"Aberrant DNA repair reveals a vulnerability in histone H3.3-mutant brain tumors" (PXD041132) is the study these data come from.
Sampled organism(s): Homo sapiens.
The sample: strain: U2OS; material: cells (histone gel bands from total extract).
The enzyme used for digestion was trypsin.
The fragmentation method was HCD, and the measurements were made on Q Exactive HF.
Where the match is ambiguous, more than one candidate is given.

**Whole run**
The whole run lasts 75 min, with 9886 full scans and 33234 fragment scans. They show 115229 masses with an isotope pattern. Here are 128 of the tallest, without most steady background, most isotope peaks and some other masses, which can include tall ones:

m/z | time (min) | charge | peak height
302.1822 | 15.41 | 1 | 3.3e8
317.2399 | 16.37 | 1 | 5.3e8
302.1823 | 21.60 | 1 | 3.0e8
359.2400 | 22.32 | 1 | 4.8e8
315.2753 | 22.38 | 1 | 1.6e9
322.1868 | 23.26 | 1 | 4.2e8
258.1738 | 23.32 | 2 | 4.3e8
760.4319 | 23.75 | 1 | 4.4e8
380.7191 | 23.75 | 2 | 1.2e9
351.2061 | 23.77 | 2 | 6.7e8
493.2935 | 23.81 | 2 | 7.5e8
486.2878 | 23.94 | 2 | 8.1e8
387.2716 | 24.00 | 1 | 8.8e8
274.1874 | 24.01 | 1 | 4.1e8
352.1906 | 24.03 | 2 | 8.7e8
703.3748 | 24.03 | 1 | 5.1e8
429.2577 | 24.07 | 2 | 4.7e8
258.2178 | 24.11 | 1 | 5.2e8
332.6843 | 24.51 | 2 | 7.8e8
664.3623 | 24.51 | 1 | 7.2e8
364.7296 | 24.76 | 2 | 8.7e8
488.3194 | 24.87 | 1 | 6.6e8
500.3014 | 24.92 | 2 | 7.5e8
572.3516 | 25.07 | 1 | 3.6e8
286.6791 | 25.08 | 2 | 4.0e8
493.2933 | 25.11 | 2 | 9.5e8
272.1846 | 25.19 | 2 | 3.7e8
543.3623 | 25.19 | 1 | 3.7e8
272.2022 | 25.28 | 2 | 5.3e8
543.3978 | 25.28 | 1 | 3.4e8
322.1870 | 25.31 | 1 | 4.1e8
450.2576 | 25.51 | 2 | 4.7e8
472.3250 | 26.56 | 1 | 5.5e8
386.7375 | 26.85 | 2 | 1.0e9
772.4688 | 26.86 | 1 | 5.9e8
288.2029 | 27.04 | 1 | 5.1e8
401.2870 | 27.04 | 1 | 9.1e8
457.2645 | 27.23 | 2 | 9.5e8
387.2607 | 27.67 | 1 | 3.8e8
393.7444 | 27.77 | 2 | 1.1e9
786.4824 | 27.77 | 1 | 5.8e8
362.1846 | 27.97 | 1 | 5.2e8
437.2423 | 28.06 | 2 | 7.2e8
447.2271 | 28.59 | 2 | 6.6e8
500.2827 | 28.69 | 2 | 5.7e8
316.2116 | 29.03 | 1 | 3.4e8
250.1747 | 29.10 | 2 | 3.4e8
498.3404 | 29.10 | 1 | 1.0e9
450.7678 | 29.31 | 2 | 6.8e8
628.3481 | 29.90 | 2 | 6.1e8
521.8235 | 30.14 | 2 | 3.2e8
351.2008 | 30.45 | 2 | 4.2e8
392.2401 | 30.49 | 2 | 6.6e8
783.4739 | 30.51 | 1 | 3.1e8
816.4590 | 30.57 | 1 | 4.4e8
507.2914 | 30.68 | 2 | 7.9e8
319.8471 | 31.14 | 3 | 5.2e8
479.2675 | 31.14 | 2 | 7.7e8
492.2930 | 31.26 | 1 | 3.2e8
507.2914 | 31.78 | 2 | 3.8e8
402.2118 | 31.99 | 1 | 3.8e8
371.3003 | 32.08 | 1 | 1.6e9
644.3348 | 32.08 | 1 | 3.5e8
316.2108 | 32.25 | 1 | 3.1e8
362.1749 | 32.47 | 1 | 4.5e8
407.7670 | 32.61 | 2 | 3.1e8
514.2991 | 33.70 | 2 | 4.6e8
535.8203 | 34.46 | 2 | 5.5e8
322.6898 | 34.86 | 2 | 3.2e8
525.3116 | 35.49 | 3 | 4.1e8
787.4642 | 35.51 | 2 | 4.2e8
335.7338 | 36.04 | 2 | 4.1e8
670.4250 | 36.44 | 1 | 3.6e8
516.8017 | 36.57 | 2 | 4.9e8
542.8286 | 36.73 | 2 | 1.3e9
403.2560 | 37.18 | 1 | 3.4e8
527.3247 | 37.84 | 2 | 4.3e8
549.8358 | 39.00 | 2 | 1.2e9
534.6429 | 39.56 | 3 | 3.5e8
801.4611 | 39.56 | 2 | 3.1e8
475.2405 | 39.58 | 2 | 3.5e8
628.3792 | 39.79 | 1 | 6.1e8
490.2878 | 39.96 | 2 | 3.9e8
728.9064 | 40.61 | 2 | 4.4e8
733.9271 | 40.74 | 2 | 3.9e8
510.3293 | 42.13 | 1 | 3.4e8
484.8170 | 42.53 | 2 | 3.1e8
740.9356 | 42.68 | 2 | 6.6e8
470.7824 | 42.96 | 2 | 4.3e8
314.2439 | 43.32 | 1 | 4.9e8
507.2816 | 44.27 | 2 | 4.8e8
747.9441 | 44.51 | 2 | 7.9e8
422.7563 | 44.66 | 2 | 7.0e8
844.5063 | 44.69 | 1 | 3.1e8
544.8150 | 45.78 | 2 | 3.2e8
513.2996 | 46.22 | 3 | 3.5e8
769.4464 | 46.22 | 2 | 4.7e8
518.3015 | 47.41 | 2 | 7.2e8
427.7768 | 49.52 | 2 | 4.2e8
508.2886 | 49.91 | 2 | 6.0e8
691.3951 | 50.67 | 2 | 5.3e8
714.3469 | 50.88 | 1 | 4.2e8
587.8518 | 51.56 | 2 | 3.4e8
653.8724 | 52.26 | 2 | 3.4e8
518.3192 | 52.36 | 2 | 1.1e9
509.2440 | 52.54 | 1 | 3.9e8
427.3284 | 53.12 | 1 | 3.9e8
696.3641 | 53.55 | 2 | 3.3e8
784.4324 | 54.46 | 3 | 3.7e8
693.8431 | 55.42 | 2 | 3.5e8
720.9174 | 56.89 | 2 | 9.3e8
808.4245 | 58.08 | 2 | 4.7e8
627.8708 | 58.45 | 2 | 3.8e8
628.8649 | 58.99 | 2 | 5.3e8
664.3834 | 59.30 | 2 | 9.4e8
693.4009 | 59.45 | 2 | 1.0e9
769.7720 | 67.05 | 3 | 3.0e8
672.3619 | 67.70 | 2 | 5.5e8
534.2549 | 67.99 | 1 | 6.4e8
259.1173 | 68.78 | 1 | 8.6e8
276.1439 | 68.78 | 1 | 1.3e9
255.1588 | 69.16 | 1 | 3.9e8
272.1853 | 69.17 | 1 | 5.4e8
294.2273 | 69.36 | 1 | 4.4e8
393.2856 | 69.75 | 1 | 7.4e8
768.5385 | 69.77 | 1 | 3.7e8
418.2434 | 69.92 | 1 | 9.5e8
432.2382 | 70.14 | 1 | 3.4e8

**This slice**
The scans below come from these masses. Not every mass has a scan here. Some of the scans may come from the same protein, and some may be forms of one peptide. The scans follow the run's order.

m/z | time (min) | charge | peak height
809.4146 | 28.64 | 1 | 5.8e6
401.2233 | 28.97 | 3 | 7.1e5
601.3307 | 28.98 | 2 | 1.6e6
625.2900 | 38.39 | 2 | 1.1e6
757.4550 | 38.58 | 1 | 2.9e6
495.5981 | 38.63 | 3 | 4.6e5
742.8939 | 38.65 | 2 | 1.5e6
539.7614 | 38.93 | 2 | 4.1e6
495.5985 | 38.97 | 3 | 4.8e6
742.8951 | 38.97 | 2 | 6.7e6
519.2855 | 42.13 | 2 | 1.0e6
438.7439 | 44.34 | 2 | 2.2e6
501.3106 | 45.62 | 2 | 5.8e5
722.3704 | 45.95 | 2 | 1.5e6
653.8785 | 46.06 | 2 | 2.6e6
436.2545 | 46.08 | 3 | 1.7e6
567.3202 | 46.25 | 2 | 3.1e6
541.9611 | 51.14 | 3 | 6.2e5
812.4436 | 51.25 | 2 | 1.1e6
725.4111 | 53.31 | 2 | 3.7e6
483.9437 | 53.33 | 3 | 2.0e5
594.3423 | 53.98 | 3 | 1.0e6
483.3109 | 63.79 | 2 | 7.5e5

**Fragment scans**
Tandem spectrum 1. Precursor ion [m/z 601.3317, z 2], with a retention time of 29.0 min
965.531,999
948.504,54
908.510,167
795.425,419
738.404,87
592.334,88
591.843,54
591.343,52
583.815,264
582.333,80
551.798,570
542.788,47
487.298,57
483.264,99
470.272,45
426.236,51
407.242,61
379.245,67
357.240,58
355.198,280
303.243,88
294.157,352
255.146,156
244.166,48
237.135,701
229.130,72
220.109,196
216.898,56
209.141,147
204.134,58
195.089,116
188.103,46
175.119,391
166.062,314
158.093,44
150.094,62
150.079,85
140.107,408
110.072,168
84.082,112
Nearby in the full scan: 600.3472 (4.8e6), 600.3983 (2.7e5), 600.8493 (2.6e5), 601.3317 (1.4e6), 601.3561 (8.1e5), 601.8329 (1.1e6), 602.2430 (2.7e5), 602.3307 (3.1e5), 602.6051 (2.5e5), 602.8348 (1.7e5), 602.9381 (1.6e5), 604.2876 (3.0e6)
Ranking:
1. VHGIGGGHK(prop)QR [90%]
Peak identities:
imm(H): 110.072
y1-NH3: 158.093
y1: 175.119
internal HG: 195.089
a2: 209.141
b2: 237.135
b3: 294.157
a4: 379.245
b4: 407.242
y3-NH3: 470.272
y9^2+: 483.264
y3: 487.298
y10^2+: 551.798
y6: 738.404
y7: 795.425
y8: 908.510
y9-NH3: 948.504
y9: 965.531

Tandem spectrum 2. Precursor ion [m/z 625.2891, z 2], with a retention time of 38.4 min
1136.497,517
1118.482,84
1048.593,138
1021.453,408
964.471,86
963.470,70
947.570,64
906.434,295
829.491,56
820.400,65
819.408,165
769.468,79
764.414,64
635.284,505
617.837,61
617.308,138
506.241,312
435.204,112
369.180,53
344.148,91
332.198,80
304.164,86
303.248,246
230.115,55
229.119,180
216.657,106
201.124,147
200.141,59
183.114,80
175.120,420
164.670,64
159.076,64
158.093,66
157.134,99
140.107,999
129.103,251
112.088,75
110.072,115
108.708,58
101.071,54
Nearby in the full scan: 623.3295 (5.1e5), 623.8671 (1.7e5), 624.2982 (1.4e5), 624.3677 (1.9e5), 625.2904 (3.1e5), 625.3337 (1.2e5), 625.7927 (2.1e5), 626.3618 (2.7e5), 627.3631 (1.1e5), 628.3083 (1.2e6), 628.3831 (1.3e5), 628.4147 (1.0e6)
Ranking:
1. IDDSK(prop)EAMER [90%]
Peak identities:
imm(R-NH3): 112.088
y1-NH3: 158.093
y1: 175.120
a2: 201.124
b2: 229.119
y2: 304.164
b3: 344.148
y3: 435.204
y4: 506.241
y5: 635.284
y6: 819.408
y7: 906.434
y9-H2O: 1118.482
y9: 1136.497

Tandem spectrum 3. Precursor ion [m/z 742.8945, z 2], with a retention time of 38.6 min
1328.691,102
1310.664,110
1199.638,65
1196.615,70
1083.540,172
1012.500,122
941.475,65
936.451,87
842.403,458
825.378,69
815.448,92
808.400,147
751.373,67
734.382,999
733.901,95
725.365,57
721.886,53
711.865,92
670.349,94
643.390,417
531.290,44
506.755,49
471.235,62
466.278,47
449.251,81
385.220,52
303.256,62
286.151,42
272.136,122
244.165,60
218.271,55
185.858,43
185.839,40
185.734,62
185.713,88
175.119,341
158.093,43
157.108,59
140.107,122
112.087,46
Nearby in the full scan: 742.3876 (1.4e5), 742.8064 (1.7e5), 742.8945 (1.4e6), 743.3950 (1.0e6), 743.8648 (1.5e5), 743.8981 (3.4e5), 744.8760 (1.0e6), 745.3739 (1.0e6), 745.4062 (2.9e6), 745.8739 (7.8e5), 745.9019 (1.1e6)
Ranking:
1. REK(prop)AEGDVAALNR [90%]
Peak identities:
imm(R-NH3): 112.087
y1-H2O: 157.108
y1-NH3: 158.093
y1: 175.119
y2-NH3: 272.136
b2: 286.151
y3-NH3: 385.220
b8^2+: 471.235
b9^2+: 506.755
y6: 643.390
b5: 670.349
precursor-H2O^2+: 733.901
precursor-NH3^2+: 734.382
y8: 815.448
b7-NH3: 825.378
b7: 842.403
b8: 941.475
b9: 1012.500
b10: 1083.540
b11: 1196.615
y11: 1199.638
b12: 1310.664
y12: 1328.691

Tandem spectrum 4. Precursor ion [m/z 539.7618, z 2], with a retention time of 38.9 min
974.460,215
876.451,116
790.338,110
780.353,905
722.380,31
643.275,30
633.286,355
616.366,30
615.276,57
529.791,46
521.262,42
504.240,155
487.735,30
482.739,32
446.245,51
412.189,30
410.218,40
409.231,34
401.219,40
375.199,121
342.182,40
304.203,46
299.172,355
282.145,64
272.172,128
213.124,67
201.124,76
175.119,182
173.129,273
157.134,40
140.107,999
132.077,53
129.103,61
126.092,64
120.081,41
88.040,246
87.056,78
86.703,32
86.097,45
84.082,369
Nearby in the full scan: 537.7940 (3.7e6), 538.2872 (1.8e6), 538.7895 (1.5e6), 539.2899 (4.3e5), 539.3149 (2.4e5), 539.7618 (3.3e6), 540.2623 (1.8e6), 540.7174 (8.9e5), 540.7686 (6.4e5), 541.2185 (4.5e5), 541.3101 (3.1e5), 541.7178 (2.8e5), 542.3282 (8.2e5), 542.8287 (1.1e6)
Ranking:
1. NK(prop)FEEAER [90%]
Peak identities:
a1: 87.056
imm(F): 120.081
y1: 175.119
b2-NH3: 282.145
b2: 299.172
y3: 375.199
b3: 446.245
y7^2+: 482.739
y4: 504.240
y5-H2O: 615.276
y5: 633.286
y6: 780.353

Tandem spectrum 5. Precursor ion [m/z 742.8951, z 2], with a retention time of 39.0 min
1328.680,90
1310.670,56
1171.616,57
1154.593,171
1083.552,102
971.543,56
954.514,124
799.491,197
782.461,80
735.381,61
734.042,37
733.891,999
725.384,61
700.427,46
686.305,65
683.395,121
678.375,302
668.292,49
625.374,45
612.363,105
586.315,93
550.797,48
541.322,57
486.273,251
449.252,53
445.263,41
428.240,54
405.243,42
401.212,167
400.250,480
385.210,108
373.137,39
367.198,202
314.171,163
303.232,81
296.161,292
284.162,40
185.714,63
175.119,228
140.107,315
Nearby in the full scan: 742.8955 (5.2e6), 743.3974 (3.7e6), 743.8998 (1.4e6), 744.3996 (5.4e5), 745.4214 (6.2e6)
Ranking:
1. EK(prop)AEGDVAALNRR [90%]
Peak identities:
y1: 175.119
b2-H2O: 296.161
b2: 314.171
b3-H2O: 367.198
internal AEGD: 373.137
b3: 385.210
y7^2+: 400.250
y3-NH3: 428.240
y3: 445.263
y8-NH3^2+: 449.252
y9^2+: 486.273
y4-NH3: 541.322
y10^2+: 550.797
y11^2+: 586.315
y5-NH3: 612.363
b6-H2O: 668.292
y12^2+: 678.375
y6-NH3: 683.395
b6: 686.305
y6: 700.427
precursor-H2O^2+: 733.891
y7-NH3: 782.461
y7: 799.491
y9-NH3: 954.514
y9: 971.543
y10-NH3: 1083.552
y11-NH3: 1154.593
y11: 1171.616
b12: 1310.670

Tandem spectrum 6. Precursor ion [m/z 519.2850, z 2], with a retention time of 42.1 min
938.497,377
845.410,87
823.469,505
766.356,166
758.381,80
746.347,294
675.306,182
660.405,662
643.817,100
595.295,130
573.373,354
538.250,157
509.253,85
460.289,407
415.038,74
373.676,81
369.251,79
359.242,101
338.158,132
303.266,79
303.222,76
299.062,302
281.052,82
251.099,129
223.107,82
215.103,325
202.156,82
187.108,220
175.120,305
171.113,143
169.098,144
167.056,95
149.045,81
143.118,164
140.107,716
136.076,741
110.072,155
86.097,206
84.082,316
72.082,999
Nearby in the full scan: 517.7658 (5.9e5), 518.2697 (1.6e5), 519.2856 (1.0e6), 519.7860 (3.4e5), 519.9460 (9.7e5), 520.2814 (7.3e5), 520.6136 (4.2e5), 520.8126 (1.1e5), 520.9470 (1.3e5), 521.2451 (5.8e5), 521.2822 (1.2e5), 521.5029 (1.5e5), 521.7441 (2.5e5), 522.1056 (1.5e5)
Ranking:
1. VDYSITK(prop)R [90%]
Peak identities:
imm(V): 72.082
imm(L/I): 86.097
imm(Y): 136.076
y1: 175.120
a2: 187.108
b2: 215.103
y2: 359.242
y3: 460.289
y4: 573.373
y5: 660.405
y6: 823.469
y7: 938.497

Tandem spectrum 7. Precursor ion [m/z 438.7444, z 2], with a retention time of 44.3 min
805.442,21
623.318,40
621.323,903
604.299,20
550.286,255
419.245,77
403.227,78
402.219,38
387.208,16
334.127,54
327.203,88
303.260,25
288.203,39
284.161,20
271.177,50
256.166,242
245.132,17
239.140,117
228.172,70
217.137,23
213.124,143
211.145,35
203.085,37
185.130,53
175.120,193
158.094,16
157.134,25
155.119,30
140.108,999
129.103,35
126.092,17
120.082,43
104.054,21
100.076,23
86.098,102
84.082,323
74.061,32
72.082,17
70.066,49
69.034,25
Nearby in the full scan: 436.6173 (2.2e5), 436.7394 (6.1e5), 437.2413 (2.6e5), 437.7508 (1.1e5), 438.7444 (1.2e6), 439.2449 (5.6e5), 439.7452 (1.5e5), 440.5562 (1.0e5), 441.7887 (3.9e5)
Ranking:
1. AK(prop)AMMLR [90%]
Peak identities:
imm(L/I): 86.098
imm(M): 104.054
y1-NH3: 158.094
y1: 175.120
internal AM: 203.085
internal ML-CO: 217.137
a2: 228.172
b2-NH3: 239.140
internal ML: 245.132
b2: 256.166
y2-NH3: 271.177
y2: 288.203
b3: 327.203
internal AMM: 334.127
internal K(prop)AM: 387.208
y3-NH3: 402.219
y6^2+: 403.227
y3: 419.245
y4: 550.286
y5-NH3: 604.299
y5: 621.323
y6: 805.442

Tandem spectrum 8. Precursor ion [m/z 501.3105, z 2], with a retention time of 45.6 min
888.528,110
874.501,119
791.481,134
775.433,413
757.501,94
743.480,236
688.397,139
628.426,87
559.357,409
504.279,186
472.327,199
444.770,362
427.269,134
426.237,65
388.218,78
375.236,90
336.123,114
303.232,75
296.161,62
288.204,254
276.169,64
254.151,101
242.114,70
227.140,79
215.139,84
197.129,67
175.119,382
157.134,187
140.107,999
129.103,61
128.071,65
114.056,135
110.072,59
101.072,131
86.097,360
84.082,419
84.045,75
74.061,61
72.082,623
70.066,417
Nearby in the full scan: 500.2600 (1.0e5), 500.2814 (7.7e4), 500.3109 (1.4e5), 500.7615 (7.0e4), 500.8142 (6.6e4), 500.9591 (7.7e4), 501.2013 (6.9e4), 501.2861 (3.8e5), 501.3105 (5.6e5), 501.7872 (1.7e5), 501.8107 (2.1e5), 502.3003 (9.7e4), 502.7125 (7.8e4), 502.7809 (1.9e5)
Ranking:
1. IPYK(prop)VVAR [85%]
Peak identities:
imm(P): 70.066
imm(V): 72.082
imm(L/I): 86.097
y1: 175.119
y4-NH3: 427.269
y7^2+: 444.770
y6: 791.481
y7: 888.528

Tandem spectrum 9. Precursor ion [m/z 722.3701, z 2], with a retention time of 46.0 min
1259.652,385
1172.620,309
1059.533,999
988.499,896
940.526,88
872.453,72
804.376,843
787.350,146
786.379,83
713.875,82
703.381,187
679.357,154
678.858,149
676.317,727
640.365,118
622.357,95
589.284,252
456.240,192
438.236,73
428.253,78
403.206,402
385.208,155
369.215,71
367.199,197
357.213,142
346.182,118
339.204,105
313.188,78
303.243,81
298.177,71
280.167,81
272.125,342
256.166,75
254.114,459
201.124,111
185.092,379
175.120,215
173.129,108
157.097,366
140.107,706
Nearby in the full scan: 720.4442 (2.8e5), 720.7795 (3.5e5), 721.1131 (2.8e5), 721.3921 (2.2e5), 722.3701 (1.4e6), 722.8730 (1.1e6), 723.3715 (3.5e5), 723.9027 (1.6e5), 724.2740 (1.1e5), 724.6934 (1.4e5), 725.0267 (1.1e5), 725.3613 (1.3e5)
Ranking:
1. SPSLAK(prop)QSWGGGGR [90%]
Peak identities:
a2: 157.097
internal SL-CO: 173.129
y1: 175.120
b2: 185.092
internal SL: 201.124
b3-H2O: 254.114
internal AK(prop): 256.166
b3: 272.125
internal PSL-H2O: 280.167
internal PSL: 298.177
internal K(prop)Q: 313.188
y4: 346.182
a4: 357.213
b4-H2O: 367.199
internal PSLA: 369.215
b4: 385.208
y5: 403.206
b5-H2O: 438.236
y6: 589.284
b6-H2O: 622.357
b6: 640.365
y7: 676.317
y13^2+: 678.858
y13^2+ iso1: 679.357
y8-NH3: 787.350
y8: 804.376
y9: 988.499
y10: 1059.533
y11: 1172.620
y12: 1259.652

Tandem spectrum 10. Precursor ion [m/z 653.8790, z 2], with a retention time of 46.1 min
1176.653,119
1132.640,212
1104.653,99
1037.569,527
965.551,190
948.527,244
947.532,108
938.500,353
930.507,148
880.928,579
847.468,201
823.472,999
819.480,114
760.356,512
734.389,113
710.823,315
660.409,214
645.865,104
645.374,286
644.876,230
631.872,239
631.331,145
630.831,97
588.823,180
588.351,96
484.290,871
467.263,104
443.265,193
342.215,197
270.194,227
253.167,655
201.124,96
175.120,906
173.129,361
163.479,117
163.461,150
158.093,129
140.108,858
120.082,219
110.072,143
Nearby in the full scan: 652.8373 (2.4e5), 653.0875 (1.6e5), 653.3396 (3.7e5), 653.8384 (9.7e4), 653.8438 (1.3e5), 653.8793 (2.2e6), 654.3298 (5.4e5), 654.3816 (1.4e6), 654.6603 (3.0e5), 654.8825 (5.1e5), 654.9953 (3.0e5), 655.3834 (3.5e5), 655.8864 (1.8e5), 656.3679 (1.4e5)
Compared with scan 6, this peptide measures about 269.19 Da heavier. The peaks in common include scan 6's y1, y5, y6 and y7. Moved by the same mass: scan 6's b2 to 484.290 (b4 here).
Ranking:
1. IRVDYSITK(prop)R [90%]
Peak identities:
y1-NH3: 158.093
internal SI-CO: 173.129
y1: 175.120
internal SI: 201.124
b2-NH3: 253.167
b2: 270.194
y2-NH3: 342.215
y3-NH3: 443.265
b4-NH3: 467.263
b4: 484.290
y9-NH3^2+: 588.823
precursor-H2O^2+: 644.876
precursor-NH3^2+: 645.374
y5: 660.409
b6: 734.389
a7: 819.480
y6: 823.472
b7: 847.468
b8-H2O: 930.507
y7: 938.500
b8: 948.527
y8: 1037.569
a9: 1104.653
b9: 1132.640
y9-NH3: 1176.653

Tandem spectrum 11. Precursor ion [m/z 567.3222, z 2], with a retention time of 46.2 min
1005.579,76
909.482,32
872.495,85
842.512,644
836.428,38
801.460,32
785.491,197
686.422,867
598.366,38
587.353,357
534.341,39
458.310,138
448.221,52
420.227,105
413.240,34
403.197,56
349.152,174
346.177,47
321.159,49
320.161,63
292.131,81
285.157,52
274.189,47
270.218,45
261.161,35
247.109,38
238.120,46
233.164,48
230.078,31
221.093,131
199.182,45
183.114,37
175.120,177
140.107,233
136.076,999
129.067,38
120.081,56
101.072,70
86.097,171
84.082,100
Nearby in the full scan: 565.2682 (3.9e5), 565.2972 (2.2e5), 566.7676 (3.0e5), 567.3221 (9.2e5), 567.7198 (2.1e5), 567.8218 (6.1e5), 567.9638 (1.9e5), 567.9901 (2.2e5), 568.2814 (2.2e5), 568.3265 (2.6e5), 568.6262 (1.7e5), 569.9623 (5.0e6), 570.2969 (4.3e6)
Ranking:
1. GAYGVVEK(prop)VR [90%]
Peak identities:
a2: 101.072
b2: 129.067
imm(Y): 136.076
y1: 175.120
internal YG: 221.093
y2: 274.189
b3: 292.131
internal YGV: 320.161
a4: 321.159
b4: 349.152
internal VEK(prop): 413.240
a5: 420.227
b5: 448.221
y3: 458.310
y4: 587.353
y5: 686.422
y6: 785.491
y7: 842.512
y8: 1005.579

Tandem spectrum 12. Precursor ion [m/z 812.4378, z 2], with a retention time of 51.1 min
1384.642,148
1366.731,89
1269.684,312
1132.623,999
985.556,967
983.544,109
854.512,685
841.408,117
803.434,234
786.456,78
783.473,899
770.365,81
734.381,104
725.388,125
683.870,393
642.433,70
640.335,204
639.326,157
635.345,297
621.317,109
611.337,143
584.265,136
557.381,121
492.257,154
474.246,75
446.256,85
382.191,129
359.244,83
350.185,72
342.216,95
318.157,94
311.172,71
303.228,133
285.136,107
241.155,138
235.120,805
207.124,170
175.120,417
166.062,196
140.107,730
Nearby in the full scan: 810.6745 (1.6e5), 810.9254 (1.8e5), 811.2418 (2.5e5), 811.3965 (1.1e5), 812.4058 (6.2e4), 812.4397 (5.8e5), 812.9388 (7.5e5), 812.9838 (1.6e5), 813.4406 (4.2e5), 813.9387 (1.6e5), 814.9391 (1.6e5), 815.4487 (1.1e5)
Ranking:
1. VGTPHFMAPEVVK(prop)R [90%]
Peak identities:
y1: 175.120
internal PH-CO: 207.124
internal PH: 235.120
internal HF: 285.136
y2-NH3: 342.216
y2: 359.244
internal PHF: 382.191
b5-H2O: 474.246
b5: 492.257
y4: 557.381
internal PHFMA: 584.265
b6-H2O: 621.317
y10^2+: 635.345
b6: 639.326
y11^2+: 683.870
b13^2+: 725.388
b7: 770.365
y6: 783.473
precursor-H2O^2+: 803.434
b8: 841.408
y7: 854.512
y8: 985.556
y9: 1132.623
y10: 1269.684
y11: 1366.731

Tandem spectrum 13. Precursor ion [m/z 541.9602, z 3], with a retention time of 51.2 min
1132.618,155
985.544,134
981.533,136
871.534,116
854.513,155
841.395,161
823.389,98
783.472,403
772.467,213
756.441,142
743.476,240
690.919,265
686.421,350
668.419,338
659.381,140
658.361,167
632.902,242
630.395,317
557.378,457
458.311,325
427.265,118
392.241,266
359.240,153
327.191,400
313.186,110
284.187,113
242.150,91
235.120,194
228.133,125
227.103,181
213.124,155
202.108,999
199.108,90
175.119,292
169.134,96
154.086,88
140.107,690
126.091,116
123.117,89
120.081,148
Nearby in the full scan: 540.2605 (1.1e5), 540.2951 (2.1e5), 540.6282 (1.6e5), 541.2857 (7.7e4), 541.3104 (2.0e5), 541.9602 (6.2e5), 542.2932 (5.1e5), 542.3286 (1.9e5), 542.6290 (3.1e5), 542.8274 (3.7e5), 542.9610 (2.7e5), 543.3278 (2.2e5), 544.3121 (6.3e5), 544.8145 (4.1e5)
Same neutral mass as scan 12, at another charge and at about the same time. Recurring here: that scan's b8, y1, y2, y4, y6, y7, y8 and y9.
Ranking:
1. VGTPHFMAPEVVK(prop)R [90%]
Peak identities:
imm(F): 120.081
y1: 175.119
y2: 359.240
y6^2+: 392.241
y3: 458.311
y4: 557.378
y5-H2O: 668.419
y5: 686.421
y6: 783.472
b8-H2O: 823.389
b8: 841.395
y7: 854.513
y8: 985.544
y9: 1132.618

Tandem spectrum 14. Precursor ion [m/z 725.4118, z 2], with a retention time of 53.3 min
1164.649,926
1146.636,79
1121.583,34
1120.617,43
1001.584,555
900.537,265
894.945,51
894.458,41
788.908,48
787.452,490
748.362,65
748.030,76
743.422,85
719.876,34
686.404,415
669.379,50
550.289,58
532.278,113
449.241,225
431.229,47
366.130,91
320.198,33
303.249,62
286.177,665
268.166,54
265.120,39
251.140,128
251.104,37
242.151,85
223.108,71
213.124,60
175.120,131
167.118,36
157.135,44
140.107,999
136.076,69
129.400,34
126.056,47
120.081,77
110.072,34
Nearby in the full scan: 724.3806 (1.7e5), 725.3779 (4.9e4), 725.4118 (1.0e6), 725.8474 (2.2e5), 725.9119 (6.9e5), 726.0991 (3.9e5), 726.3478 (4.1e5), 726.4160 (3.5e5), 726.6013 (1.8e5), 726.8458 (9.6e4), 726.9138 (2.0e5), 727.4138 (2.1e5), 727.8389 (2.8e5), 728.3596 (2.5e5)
Ranking:
1. TK(prop)YTITPVK(prop)MR [90%]
Peak identities:
imm(Y): 136.076
y1: 175.120
internal YT: 265.120
b2-H2O: 268.166
b2: 286.177
b3-H2O: 431.229
b3: 449.241
b4-H2O: 532.278
b4: 550.289
y5-NH3: 669.379
y5: 686.404
y6: 787.452
y7: 900.537
y8: 1001.584
y9-H2O: 1146.636
y9: 1164.649

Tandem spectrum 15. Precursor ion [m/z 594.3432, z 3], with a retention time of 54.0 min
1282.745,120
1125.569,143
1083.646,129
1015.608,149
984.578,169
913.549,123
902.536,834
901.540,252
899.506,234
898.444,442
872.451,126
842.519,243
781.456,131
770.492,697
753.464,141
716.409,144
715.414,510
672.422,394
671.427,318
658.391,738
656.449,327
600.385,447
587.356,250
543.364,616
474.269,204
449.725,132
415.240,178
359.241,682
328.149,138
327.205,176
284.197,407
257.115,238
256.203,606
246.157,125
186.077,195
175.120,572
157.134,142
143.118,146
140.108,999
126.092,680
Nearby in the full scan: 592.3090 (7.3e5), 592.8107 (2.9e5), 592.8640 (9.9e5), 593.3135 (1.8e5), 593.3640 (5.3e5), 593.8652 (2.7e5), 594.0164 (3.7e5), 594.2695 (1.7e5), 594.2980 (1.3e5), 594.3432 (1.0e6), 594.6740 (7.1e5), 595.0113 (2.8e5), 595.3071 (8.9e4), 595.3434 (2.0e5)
Ranking:
1. K(prop)LHYNEGLNIK(prop)LAR [80%]
2. (prop)-KLHYNEGLNIK(prop)LAR [5%]
Too few site-determining ions to place the modification firmly.
Peak identities for the first candidate:
a1: 157.134
y1: 175.120
y2: 246.157
y3: 359.241
b7^2+: 449.725
y4: 543.364
y5: 656.449
y6-NH3: 753.464
y6: 770.492
b7: 898.444
b9: 1125.569

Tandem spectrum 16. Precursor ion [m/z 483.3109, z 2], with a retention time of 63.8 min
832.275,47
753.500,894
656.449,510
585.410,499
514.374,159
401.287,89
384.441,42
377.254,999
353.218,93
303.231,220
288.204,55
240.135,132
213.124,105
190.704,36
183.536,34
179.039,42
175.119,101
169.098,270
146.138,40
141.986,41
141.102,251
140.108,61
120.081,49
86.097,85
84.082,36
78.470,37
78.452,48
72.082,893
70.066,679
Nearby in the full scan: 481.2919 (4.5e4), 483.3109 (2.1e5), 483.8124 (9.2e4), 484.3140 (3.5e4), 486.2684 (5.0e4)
Ranking:
1. (ac)-AVPAALILR [99%]
Peak identities:
imm(P): 70.066
imm(V): 72.082
imm(L/I): 86.097
internal PA-CO: 141.102
internal PA: 169.098
y1: 175.119
b2: 213.124
internal PAA: 240.135
y2: 288.204
internal PAAL: 353.218
y7^2+: 377.254
y3: 401.287
y4: 514.374
y5: 585.410
y6: 656.449
y7: 753.500

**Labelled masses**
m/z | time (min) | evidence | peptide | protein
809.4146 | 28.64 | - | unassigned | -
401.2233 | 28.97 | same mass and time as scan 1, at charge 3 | VHGIGGGHK(prop)QR | MRPL2
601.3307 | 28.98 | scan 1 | VHGIGGGHK(prop)QR | MRPL2
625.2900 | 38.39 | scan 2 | IDDSK(prop)EAMER | TRA2A
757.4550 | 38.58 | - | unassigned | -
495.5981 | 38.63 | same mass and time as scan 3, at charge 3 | REK(prop)AEGDVAALNR | TPM4
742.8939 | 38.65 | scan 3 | REK(prop)AEGDVAALNR | TPM4
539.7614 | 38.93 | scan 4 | NK(prop)FEEAER | PRKCSH
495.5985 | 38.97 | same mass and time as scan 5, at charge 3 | EK(prop)AEGDVAALNRR | TPM4
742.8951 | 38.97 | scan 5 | EK(prop)AEGDVAALNRR | TPM4
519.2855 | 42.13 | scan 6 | VDYSITK(prop)R | TRA2A
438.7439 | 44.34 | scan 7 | AK(prop)AMMLR | GPS1
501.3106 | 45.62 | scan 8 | IPYK(prop)VVAR | GALE
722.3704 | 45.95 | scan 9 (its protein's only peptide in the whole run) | SPSLAK(prop)QSWGGGGR | LDLRAP1 (rests on one peptide)
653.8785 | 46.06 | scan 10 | IRVDYSITK(prop)R | TRA2A
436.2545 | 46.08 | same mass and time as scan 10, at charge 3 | IRVDYSITK(prop)R | TRA2A
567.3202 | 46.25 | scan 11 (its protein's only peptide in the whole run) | GAYGVVEK(prop)VR | MAP2K3 (rests on one peptide)
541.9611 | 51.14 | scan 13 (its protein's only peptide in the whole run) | VGTPHFMAPEVVK(prop)R | CASK (rests on one peptide)
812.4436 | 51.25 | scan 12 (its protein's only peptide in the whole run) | VGTPHFMAPEVVK(prop)R | CASK (rests on one peptide)
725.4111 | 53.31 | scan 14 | TK(prop)YTITPVK(prop)MR | MRPL2
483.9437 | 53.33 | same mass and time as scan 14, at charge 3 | TK(prop)YTITPVK(prop)MR | MRPL2
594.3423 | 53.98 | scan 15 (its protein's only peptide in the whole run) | K(prop)LHYNEGLNIK(prop)LAR (site uncertain) | PPP1R2B (or a close relative) (rests on one peptide)
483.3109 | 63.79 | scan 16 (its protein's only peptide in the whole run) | (ac)-AVPAALILR | COMMD10 (rests on one peptide)

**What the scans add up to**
- Scans 1 and 14: 2 peptides of Large ribosomal subunit protein uL2m (MRPL2, Q5T653). These scans cover residues 70-80 and 93-103 of its 305 residues.
- Scans 2, 6 and 10: 3 peptides of Transformer-2 protein homolog alpha (TRA2A, Q13595). These scans cover residues 170-179 and 190-199 of its 282 residues.
- Scans 3 and 5: 2 peptides of Tropomyosin alpha-4 chain (TPM4, P67936). These scans cover residues 42-55 of its 248 residues.